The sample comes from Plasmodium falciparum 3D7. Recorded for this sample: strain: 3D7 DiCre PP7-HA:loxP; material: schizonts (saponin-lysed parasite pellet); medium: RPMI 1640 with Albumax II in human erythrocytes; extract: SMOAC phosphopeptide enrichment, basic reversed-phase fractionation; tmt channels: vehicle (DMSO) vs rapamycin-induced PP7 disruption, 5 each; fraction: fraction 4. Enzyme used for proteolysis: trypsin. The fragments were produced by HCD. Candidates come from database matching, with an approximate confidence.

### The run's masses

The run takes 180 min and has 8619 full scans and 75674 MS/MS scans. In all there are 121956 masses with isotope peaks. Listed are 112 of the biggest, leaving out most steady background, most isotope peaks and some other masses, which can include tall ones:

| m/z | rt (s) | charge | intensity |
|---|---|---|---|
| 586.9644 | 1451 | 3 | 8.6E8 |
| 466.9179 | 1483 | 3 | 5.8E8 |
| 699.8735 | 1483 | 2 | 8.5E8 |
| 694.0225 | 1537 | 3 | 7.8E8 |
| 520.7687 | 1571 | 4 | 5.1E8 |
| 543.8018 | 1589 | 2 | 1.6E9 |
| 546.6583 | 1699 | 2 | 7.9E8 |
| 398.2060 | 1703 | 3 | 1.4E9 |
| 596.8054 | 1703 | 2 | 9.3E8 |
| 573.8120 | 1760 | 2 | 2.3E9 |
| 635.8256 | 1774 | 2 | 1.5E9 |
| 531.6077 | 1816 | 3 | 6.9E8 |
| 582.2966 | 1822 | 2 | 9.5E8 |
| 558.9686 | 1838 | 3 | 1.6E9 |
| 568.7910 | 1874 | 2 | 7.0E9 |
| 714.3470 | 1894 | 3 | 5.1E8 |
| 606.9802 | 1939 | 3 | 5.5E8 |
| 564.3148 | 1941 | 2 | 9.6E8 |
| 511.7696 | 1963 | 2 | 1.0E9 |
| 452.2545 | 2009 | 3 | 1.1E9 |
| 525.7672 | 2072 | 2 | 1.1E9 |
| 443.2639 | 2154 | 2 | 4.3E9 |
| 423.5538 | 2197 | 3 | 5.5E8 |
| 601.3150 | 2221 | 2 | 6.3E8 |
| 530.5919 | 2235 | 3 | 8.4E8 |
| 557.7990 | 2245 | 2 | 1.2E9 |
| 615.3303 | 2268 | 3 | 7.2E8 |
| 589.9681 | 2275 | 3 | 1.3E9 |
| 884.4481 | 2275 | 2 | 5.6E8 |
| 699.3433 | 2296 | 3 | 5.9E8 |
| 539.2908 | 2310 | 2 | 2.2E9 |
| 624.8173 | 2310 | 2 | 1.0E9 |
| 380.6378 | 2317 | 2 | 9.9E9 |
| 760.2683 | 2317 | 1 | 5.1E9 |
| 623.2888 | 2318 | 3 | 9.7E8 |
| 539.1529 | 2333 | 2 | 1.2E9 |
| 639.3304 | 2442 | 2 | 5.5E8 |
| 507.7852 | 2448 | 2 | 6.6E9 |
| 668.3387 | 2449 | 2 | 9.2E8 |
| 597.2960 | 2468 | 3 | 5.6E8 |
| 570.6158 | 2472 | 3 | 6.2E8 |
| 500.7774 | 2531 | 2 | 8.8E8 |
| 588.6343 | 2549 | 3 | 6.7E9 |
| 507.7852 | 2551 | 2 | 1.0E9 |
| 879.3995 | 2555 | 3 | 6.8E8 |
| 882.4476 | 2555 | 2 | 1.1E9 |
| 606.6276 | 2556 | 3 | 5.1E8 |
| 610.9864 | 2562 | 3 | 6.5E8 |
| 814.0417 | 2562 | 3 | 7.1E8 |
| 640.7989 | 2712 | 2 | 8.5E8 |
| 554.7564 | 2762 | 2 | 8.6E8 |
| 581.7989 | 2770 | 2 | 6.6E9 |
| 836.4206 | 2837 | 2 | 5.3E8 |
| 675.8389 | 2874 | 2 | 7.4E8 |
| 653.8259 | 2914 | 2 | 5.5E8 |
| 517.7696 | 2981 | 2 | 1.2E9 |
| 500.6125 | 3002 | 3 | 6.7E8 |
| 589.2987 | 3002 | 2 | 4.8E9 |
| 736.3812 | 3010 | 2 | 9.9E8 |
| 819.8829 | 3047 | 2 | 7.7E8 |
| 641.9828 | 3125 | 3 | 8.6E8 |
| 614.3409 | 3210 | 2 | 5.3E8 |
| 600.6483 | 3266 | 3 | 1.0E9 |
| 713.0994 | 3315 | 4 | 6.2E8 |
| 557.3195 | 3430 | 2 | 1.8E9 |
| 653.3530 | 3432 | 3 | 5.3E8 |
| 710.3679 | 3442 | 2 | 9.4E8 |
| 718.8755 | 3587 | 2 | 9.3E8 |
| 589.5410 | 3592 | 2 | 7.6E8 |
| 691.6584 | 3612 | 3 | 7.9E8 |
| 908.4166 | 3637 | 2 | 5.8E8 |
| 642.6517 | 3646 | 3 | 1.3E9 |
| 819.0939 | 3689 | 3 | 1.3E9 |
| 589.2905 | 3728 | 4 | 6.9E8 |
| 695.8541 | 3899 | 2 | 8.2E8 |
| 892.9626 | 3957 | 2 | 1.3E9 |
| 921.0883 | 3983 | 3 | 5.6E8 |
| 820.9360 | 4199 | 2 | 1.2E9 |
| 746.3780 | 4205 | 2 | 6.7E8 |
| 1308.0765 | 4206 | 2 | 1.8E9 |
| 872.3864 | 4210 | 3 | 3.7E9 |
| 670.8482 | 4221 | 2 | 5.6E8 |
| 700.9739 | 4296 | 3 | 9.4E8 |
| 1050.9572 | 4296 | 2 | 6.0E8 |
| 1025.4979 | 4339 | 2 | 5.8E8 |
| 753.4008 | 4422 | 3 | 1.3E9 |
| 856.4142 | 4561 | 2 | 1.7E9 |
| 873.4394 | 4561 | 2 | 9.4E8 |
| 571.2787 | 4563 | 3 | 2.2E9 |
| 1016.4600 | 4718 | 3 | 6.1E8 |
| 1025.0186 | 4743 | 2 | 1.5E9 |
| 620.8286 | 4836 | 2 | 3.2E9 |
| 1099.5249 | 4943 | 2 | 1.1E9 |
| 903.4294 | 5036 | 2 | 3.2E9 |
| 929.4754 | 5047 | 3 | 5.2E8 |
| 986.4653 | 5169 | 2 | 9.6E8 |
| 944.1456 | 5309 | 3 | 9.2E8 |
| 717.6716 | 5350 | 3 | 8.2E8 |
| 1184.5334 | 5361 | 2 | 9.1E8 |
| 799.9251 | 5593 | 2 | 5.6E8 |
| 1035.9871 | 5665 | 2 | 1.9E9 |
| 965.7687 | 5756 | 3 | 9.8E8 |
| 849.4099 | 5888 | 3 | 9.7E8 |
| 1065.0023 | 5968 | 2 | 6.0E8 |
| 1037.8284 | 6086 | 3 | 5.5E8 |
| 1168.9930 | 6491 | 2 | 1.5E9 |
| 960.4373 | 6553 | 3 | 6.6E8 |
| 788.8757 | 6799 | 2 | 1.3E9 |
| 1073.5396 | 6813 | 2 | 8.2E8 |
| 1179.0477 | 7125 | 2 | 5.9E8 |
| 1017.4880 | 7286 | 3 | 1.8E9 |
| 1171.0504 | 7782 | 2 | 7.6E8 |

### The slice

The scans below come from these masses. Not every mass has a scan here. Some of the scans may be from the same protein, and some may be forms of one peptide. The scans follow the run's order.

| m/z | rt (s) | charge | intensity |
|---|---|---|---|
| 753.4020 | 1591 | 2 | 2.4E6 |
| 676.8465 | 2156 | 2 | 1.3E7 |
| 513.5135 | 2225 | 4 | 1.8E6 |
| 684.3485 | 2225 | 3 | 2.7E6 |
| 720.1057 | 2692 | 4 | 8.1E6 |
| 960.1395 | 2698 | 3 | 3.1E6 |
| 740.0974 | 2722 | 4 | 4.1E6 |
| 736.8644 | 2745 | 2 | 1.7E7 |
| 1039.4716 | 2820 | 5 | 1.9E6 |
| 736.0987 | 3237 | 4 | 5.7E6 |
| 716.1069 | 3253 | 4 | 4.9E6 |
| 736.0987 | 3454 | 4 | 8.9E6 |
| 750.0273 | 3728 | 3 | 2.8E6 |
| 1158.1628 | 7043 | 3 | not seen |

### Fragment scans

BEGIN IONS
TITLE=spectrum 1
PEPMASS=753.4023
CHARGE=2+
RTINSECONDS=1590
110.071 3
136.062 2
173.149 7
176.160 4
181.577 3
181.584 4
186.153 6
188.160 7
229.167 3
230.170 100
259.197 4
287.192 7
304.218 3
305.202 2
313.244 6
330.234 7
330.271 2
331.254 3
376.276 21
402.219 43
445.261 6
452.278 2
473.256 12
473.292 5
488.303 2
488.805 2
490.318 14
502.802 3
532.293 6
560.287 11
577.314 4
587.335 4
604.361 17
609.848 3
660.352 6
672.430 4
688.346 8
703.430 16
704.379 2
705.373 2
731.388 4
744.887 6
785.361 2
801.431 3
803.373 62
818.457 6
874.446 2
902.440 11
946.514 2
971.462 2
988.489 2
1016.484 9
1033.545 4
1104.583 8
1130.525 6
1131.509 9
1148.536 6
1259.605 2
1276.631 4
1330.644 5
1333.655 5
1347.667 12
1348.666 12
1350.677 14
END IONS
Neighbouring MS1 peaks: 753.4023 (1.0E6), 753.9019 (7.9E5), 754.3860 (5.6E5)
Sequence: (+229.16)-GDASQDVNNK(+229.16)
Conf.: firm
Peak identities: y1 = 376.276, y2 = 490.318, y3 = 604.361, y4 = 703.430, y5 = 818.457, y6 = 946.514, y7 = 1033.545, y8 = 1104.583, b1 = 287.192, b2 = 402.219, b3 = 473.256, b4 = 560.287, b5 = 688.346, b6 = 803.373, b7 = 902.440, b8 = 1016.484, b9 = 1130.525, y2-17 = 473.292, y3-17 = 587.335, y5-17 = 801.431, b6-18 = 785.361, a1 = 259.197, a3 = 445.261, a4 = 532.293, a5 = 660.352, a7 = 874.446, a8 = 988.489, precursor-17^2 = 744.887, intact tag = 230.170

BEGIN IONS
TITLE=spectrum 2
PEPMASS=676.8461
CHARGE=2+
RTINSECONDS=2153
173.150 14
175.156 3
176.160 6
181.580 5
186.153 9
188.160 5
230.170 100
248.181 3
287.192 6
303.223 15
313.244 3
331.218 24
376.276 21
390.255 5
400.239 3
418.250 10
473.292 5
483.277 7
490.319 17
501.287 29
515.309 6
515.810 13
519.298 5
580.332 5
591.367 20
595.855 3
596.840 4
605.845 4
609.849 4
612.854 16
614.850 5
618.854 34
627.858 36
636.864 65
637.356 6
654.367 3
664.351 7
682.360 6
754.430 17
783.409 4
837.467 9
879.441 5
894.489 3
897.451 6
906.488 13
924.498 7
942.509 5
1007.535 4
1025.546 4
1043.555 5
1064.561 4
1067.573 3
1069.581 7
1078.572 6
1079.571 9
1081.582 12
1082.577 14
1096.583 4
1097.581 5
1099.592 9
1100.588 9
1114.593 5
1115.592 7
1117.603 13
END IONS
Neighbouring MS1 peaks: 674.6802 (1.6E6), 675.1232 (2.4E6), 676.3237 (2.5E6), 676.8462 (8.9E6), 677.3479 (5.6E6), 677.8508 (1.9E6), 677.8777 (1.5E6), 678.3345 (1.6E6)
Sequence: (+229.16)-TST(+79.97)YTNK(+229.16)
Conf.: good
Peak identities: y1 = 376.276, y2 = 490.319, y3 = 591.367, y4 = 754.430, b1 = 331.218, b2 = 418.250, y2-17 = 473.292, y5-98 = 837.467, y6-98 = 924.498, b2-18 = 400.239, b3-98 = 501.287, b4-98 = 664.351, b6-98 = 879.441, a1 = 303.223, a2 = 390.255, precursor-98^2 = 627.858, intact tag = 230.170

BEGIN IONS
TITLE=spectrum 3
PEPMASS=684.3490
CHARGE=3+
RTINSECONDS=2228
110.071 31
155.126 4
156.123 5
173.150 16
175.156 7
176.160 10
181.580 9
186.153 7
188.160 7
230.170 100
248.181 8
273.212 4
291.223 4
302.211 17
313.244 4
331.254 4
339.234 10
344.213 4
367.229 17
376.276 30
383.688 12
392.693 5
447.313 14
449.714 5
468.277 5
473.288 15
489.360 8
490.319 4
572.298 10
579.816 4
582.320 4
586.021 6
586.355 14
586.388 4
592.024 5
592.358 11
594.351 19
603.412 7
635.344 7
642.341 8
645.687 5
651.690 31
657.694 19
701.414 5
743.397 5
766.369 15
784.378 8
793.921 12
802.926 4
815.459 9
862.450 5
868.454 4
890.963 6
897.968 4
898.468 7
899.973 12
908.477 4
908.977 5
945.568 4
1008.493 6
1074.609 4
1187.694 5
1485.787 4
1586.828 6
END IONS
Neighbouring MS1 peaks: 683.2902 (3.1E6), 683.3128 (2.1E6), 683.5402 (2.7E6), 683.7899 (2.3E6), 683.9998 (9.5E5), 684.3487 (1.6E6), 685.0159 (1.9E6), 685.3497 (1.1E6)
Sequence: (+229.16)-HTNS(+79.97)DIEINDRAK(+229.16)
Conf.: firm
Peak identities: y1 = 376.276, y2 = 447.313, y3 = 603.412, y3^2 = 302.211, y6 = 945.568, y6^2 = 473.288, y7 = 1074.609, y8 = 1187.694, y8^2 = 594.351, b1 = 367.229, b2 = 468.277, b3 = 582.320, y3-17 = 586.388, y4-17 = 701.414, y5-17 = 815.459, y11-98 = 1485.787, y11-98^2 = 743.397, y12-98 = 1586.828, y12-98^2 = 793.921, b5-98 = 766.369, b5-98^2 = 383.688, b7-98 = 1008.493, a1 = 339.234, precursor-98^3 = 651.690, imm. H = 110.071, intact tag = 230.170

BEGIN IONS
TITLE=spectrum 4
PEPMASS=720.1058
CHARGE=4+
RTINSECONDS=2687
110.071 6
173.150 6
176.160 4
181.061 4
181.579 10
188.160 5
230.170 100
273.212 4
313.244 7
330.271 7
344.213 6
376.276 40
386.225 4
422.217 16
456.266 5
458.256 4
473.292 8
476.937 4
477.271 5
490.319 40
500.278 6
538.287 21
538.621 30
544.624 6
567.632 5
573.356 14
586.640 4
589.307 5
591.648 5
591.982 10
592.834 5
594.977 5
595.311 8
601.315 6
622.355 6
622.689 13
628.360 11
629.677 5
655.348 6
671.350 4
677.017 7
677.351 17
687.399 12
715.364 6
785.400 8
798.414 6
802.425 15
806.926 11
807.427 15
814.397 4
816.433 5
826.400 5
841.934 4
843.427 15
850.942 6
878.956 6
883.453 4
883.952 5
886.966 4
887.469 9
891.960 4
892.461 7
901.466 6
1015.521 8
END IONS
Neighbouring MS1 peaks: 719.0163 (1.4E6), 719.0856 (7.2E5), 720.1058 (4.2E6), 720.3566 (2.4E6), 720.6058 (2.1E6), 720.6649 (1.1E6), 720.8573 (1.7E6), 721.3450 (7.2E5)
Sequence: (+229.16)-NNRNDK(+229.16)VES(+79.97)DSTIDNM(+15.99)NK(+229.16)
Conf.: fair
Lower-ranked matches: (+229.16)-NNRNDK(+229.16)VESDS(+79.97)TIDNM(+15.99)NK(+229.16) (speculative)
Peak identities (best match): y1 = 376.276, y2 = 490.319, b1 = 344.213, b2 = 458.256, b5 = 843.427, b5^2 = 422.217, b8^3 = 476.937, y2-17 = 473.292, y3-64 = 573.356, y4-64 = 687.399, y5-64 = 802.425, b5-17 = 826.400, b10-98^2 = 806.926, intact tag = 230.170, b8^3 isotope = 477.271, b10-98^2 isotope = 807.427

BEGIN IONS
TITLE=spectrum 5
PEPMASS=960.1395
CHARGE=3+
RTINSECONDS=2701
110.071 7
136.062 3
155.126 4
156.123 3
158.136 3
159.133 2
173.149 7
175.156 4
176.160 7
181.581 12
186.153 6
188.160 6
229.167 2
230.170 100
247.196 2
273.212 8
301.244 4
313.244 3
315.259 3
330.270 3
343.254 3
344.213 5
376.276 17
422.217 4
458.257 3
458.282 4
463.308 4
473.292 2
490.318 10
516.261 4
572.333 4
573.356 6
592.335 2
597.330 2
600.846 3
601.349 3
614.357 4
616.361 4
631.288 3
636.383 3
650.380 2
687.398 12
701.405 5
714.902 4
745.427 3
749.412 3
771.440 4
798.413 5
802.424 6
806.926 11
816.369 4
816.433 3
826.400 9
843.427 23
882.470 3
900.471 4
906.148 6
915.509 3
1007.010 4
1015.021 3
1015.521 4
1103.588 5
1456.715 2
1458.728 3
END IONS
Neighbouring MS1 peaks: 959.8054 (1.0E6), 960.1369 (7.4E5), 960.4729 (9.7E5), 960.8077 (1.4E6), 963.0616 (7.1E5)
Sequence: (+229.16)-NNRNDK(+229.16)VES(+79.97)DSTIDNM(+15.99)NK(+229.16) with an M+1 precursor
Conf.: firm
Peak identities: y1 = 376.276, y2 = 490.318, b1 = 344.213, b2 = 458.257, b3 = 614.357, b5 = 843.427, b5^2 = 422.217, b6^2 = 600.846, b7^2 = 650.380, b8^2 = 714.902, y2-17 = 473.292, y3-64 = 573.356, y4-64 = 687.398, y5-64 = 802.424, y6-64 = 915.509, y8-64 = 1103.588, b3-17 = 597.330, b5-17 = 826.400, b6-17^2 = 592.335, b9-98^2 = 749.412, b10-98^2 = 806.926, b14-98^2 = 1015.021, int(DK(+229.16)VE) = 701.405, intact tag = 230.170, b6^2 isotope = 601.349, b14-98^2 isotope = 1015.521

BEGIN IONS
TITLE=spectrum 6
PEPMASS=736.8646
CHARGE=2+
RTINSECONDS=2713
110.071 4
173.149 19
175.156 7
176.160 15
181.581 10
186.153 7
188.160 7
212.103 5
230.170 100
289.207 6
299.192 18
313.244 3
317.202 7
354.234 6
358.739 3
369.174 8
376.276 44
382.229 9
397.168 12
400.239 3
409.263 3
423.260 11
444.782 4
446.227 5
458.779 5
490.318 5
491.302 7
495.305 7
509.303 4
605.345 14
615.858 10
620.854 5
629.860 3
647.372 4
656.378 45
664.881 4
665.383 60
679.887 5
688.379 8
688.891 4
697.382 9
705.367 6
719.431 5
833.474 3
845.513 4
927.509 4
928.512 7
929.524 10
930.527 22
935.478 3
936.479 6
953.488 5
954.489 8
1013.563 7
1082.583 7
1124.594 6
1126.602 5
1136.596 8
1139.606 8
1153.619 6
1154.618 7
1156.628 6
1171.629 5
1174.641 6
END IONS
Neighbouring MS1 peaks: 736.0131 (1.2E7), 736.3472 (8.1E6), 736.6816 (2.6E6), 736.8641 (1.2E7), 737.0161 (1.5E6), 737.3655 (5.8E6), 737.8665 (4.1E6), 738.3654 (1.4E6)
Sequence: (+229.16)-S(+79.97)M(+15.99)PNINDK(+229.16)
Conf.: good
Peak identities: y1 = 376.276, y2 = 491.302, y3 = 605.345, y6 = 929.524, b1 = 397.168, b2-98 = 446.227, a1 = 369.174, intact tag = 230.170

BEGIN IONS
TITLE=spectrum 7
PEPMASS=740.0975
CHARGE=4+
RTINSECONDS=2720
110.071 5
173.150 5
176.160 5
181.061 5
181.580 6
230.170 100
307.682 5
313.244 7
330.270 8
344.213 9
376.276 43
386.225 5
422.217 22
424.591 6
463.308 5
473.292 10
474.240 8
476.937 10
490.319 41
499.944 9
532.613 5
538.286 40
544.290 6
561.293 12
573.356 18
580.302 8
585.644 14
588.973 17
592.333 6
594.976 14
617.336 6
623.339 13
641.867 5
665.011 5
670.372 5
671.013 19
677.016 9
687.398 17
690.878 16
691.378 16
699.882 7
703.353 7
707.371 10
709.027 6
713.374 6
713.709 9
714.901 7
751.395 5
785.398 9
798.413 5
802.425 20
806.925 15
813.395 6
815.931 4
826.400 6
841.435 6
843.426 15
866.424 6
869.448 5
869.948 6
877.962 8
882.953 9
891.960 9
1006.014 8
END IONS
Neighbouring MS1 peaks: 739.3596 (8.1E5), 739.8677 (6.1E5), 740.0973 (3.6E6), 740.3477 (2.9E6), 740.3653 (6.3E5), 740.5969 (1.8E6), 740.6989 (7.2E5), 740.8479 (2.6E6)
Sequence: (+229.16)-NNRNDK(+229.16)VES(+79.97)DS(+79.97)TIDNM(+15.99)NK(+229.16)
Conf.: tentative
Lower-ranked matches: (+229.16)-NNRNDK(+229.16)VES(+79.97)DST(+79.97)IDNM(+15.99)NK(+229.16) (speculative); (+229.16)-NNRNDK(+229.16)VESDS(+79.97)T(+79.97)IDNM(+15.99)NK(+229.16) (speculative)
Peak identities (best match): y1 = 376.276, y2 = 490.319, y4 = 751.395, y5 = 866.424, b1 = 344.213, b3^2 = 307.682, b5 = 843.426, b5^2 = 422.217, b8^2 = 714.901, b8^3 = 476.937, y2-17 = 473.292, y3-64 = 573.356, y4-64 = 687.398, y5-64 = 802.425, b5-17 = 826.400, b6-17^2 = 592.333, b7-17^2 = 641.867, b10-98^2 = 806.925, intact tag = 230.170

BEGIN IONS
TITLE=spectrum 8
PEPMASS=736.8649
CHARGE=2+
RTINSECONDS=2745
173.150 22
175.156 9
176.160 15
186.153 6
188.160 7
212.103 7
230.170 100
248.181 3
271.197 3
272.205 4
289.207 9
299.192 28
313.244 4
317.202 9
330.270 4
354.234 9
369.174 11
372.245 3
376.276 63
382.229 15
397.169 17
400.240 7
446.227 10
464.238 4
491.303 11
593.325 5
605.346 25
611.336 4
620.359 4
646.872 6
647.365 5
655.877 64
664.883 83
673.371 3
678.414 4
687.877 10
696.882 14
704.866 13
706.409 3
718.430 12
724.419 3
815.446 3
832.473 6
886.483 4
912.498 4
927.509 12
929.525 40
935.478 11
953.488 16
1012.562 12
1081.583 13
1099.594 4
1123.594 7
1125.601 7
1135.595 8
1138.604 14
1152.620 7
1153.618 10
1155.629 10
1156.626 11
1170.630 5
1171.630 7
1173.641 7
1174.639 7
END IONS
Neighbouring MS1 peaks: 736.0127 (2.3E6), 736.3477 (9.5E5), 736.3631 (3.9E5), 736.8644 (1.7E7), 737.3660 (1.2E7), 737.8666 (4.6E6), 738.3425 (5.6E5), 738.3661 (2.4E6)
Same precursor as scan 6. Shared peaks include scan 6's b1, y1, y2, y3 and y6.
Sequence: (+229.16)-S(+79.97)M(+15.99)PNINDK(+229.16)
Conf.: firm
Peak identities: y1 = 376.276, y2 = 491.303, y3 = 605.346, y4 = 718.430, y5 = 832.473, y6 = 929.525, b1 = 397.169, y5-17 = 815.446, y6-17 = 912.498, y7-64 = 1012.562, b2-98 = 446.227, a1 = 369.174, precursor-98^2 = 687.877, precursor-64^2 = 704.866, intact tag = 230.170

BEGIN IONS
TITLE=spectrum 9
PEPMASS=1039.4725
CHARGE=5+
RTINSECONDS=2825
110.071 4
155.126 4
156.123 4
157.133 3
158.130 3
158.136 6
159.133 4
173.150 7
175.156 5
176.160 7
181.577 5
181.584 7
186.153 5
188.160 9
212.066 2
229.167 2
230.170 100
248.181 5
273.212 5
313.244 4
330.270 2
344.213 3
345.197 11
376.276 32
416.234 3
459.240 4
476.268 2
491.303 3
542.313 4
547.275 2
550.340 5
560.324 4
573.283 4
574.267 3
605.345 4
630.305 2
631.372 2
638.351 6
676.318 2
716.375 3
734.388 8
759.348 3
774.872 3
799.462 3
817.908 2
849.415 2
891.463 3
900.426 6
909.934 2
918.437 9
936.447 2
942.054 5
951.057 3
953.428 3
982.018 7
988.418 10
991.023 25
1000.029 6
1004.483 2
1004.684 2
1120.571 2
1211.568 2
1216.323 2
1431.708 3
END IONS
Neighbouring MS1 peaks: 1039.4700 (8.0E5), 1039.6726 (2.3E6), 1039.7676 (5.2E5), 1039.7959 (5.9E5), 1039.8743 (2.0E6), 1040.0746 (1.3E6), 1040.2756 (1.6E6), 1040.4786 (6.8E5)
Sequence: unidentified

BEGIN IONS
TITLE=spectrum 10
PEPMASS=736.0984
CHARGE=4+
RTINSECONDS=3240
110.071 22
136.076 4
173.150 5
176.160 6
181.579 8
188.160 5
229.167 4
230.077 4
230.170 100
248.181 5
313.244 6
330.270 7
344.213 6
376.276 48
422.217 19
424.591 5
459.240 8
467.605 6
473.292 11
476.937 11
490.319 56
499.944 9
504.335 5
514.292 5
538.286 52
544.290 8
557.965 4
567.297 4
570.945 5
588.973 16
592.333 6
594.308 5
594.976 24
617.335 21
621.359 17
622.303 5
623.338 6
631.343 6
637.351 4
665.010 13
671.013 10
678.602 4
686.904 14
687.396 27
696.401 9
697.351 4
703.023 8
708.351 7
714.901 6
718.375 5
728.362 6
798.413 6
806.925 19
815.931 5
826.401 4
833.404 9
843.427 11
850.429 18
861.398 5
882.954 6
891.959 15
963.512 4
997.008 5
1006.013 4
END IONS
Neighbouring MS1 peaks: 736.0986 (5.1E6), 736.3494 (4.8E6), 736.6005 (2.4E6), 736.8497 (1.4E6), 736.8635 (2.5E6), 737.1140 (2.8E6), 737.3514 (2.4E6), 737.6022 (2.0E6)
Sequence: (+229.16)-NNRNDK(+229.16)VES(+79.97)DS(+79.97)TIDNMNK(+229.16)
Conf.: tentative
Lower-ranked matches: (+229.16)-NNRNDK(+229.16)VES(+79.97)DST(+79.97)IDNMNK(+229.16) (speculative); (+229.16)-NNRNDK(+229.16)VESDS(+79.97)T(+79.97)IDNMNK(+229.16) (speculative)
Peak identities (best match): y1 = 376.276, y2 = 490.319, y3 = 621.359, y5 = 850.429, y6 = 963.512, b1 = 344.213, b5 = 843.427, b5^2 = 422.217, b8^2 = 714.901, b8^3 = 476.937, b10^3 = 570.945, y2-17 = 473.292, y4-17 = 718.375, y5-17 = 833.404, y8-98^2 = 567.297, b5-17 = 826.401, b6-17^2 = 592.333, b10-98^2 = 806.925, intact tag = 230.170

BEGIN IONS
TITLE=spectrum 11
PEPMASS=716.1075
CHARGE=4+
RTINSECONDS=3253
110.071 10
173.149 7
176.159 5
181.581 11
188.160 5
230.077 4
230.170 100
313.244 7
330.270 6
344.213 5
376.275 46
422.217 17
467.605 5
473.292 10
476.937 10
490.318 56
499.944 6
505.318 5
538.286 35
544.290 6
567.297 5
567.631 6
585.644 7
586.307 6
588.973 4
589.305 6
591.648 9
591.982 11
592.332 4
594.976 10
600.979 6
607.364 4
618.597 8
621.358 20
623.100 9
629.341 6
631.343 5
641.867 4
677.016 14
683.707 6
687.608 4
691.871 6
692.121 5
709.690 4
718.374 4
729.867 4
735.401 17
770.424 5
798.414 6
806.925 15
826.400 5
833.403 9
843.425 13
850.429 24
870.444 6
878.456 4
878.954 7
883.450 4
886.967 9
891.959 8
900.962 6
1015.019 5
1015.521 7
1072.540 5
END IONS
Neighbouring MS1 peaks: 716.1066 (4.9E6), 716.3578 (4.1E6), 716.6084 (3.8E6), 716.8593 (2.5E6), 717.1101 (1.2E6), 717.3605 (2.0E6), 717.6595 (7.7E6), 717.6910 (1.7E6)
Sequence: (+229.16)-NNRNDK(+229.16)VES(+79.97)DSTIDNMNK(+229.16)
Conf.: good
Peak identities: y1 = 376.275, y2 = 490.318, y3 = 621.358, y4 = 735.401, y5 = 850.429, b1 = 344.213, b5 = 843.425, b5^2 = 422.217, b8^3 = 476.937, y2-17 = 473.292, y4-17 = 718.374, y5-17 = 833.403, y8-18^2 = 567.297, b5-17 = 826.400, b6-17^2 = 592.332, b7-17^2 = 641.867, b10-98^2 = 806.925, b12-98^2 = 900.962, b14-98^2 = 1015.019, int(ND) = 230.077, intact tag = 230.170, b14-98^2 isotope = 1015.521

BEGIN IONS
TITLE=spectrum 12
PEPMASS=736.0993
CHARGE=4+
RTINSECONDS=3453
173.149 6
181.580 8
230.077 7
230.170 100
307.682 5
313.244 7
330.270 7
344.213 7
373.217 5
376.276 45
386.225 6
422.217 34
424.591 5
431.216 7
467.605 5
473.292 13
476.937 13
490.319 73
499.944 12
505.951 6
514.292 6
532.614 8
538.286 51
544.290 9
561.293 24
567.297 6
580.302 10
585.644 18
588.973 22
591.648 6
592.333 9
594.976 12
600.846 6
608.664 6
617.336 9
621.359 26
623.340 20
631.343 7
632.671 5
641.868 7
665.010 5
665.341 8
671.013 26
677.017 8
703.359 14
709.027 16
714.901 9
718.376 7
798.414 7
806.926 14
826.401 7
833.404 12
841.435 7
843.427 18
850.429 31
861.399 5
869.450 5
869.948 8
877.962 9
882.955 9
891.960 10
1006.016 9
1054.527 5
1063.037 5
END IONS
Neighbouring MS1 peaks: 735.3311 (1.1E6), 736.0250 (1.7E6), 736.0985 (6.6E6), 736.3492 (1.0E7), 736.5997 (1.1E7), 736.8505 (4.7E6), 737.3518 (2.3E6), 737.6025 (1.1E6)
Compared with scan 11, the neutral mass is about 79.97 Da heavier. The peaks in common include scan 11's b1, b5, b5^2, b8^3, y1, y2, y3 and y5.
Sequence: (+229.16)-NNRNDK(+229.16)VES(+79.97)DS(+79.97)TIDNMNK(+229.16)
Conf.: tentative
Lower-ranked matches: (+229.16)-NNRNDK(+229.16)VES(+79.97)DST(+79.97)IDNMNK(+229.16) (tentative)
Peak identities (best match): y1 = 376.276, y2 = 490.319, y3 = 621.359, y5 = 850.429, b1 = 344.213, b3^2 = 307.682, b5 = 843.427, b5^2 = 422.217, b6^2 = 600.846, b8^2 = 714.901, b8^3 = 476.937, y2-17 = 473.292, y4-17 = 718.376, y5-17 = 833.404, y8-98^2 = 567.297, b5-17 = 826.401, b6-17^2 = 592.333, b7-17^2 = 641.868, b10-98^2 = 806.926, intact tag = 230.170

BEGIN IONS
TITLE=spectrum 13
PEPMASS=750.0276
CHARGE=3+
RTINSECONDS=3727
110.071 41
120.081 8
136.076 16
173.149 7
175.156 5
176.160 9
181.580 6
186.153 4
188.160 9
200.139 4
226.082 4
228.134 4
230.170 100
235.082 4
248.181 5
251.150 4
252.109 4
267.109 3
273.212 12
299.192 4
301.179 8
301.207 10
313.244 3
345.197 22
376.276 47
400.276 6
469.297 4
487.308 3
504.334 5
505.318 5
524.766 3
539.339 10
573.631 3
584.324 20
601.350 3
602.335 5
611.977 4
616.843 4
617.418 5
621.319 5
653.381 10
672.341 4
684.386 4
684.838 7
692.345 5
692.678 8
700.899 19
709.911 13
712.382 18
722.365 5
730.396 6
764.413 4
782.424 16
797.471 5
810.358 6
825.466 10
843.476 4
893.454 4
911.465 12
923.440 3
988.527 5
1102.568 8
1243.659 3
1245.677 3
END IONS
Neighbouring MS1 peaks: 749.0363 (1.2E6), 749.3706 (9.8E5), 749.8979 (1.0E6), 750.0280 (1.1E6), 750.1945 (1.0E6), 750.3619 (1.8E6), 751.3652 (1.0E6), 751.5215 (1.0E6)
Sequence: (+229.16)-AVS(+79.97)DQLYNHEENYK(+229.16)
Conf.: firm
Peak identities: y1 = 376.276, y2 = 539.339, y3 = 653.381, y4 = 782.424, y5 = 911.465, y6^2 = 524.766, b1 = 301.207, b2 = 400.276, b5 = 810.358, b6 = 923.440, y4-18 = 764.413, y5-18 = 893.454, b3-98 = 469.297, b4-98 = 584.324, b5-98 = 712.382, b6-98 = 825.466, b7-98 = 988.527, b8-98 = 1102.568, b10-98^2 = 684.838, a1 = 273.212, int(NH) = 252.109, int(HE) = 267.109, imm. H = 110.071, imm. Y = 136.076, intact tag = 230.170

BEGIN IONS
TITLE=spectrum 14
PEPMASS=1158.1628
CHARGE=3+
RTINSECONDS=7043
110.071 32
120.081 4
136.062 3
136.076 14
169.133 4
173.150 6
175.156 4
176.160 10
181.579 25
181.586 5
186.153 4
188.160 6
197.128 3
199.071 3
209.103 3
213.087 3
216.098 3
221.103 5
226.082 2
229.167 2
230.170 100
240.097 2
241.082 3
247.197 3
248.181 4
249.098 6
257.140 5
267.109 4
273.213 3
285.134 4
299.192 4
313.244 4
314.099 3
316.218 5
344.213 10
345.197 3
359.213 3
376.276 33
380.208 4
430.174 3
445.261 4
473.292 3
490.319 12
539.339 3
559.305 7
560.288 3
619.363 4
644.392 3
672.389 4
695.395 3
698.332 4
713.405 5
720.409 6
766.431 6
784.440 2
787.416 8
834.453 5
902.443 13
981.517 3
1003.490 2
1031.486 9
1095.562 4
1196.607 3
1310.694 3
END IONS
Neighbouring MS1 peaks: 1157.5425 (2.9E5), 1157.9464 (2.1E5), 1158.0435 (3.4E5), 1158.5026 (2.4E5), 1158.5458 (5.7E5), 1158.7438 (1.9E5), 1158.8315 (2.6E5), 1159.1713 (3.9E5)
Sequence: no reliable match

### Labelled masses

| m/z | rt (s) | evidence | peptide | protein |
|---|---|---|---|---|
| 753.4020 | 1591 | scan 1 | (+229.16)-GDASQDVNNK(+229.16) | OTU-like cysteine protease (A0A144A039) |
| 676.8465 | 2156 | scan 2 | (+229.16)-TST(+79.97)YTNK(+229.16) | Serine/threonine protein kinase, putative (Q8IL57) |
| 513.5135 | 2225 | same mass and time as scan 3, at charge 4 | (+229.16)-HTNS(+79.97)DIEINDRAK(+229.16) | Serine/threonine protein kinase, putative (Q8IL57) |
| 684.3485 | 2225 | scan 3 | (+229.16)-HTNS(+79.97)DIEINDRAK(+229.16) | Serine/threonine protein kinase, putative (Q8IL57) |
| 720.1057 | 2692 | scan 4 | (+229.16)-NNRNDK(+229.16)VES(+79.97)DSTIDNM(+15.99)NK(+229.16) (site uncertain) | OTU-like cysteine protease (A0A144A039) |
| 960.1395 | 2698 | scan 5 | (+229.16)-NNRNDK(+229.16)VES(+79.97)DSTIDNM(+15.99)NK(+229.16) with an M+1 precursor | OTU-like cysteine protease (A0A144A039) |
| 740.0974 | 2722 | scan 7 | (+229.16)-NNRNDK(+229.16)VES(+79.97)DS(+79.97)TIDNM(+15.99)NK(+229.16) (site uncertain) | OTU-like cysteine protease (A0A144A039) |
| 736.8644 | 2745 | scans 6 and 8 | (+229.16)-S(+79.97)M(+15.99)PNINDK(+229.16) | OTU-like cysteine protease (A0A144A039) |
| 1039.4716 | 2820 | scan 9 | unlabelled | - |
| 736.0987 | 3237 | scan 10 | (+229.16)-NNRNDK(+229.16)VES(+79.97)DS(+79.97)TIDNMNK(+229.16) (site uncertain) | OTU-like cysteine protease (A0A144A039) |
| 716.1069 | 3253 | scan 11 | (+229.16)-NNRNDK(+229.16)VES(+79.97)DSTIDNMNK(+229.16) | OTU-like cysteine protease (A0A144A039) |
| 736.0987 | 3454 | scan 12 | (+229.16)-NNRNDK(+229.16)VES(+79.97)DS(+79.97)TIDNMNK(+229.16) (site uncertain) | OTU-like cysteine protease (A0A144A039) |
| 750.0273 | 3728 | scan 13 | (+229.16)-AVS(+79.97)DQLYNHEENYK(+229.16) | OTU-like cysteine protease (A0A144A039) |
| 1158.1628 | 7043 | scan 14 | unlabelled | - |

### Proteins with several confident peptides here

- Scans 1, 4, 5, 6, 7, 8, 10, 11, 12 and 13: 4 peptides of OTU-like cysteine protease (PF3D7_1031400.2, A0A144A039). These scans cover residues 72-85, 305-312, 320-337 and 623-632 of its 945 residues.
- Scans 2 and 3: 2 peptides of Serine/threonine protein kinase, putative (PF3D7_1441300, Q8IL57). These scans cover residues 1112-1124 and 1649-1655 of its 2247 residues.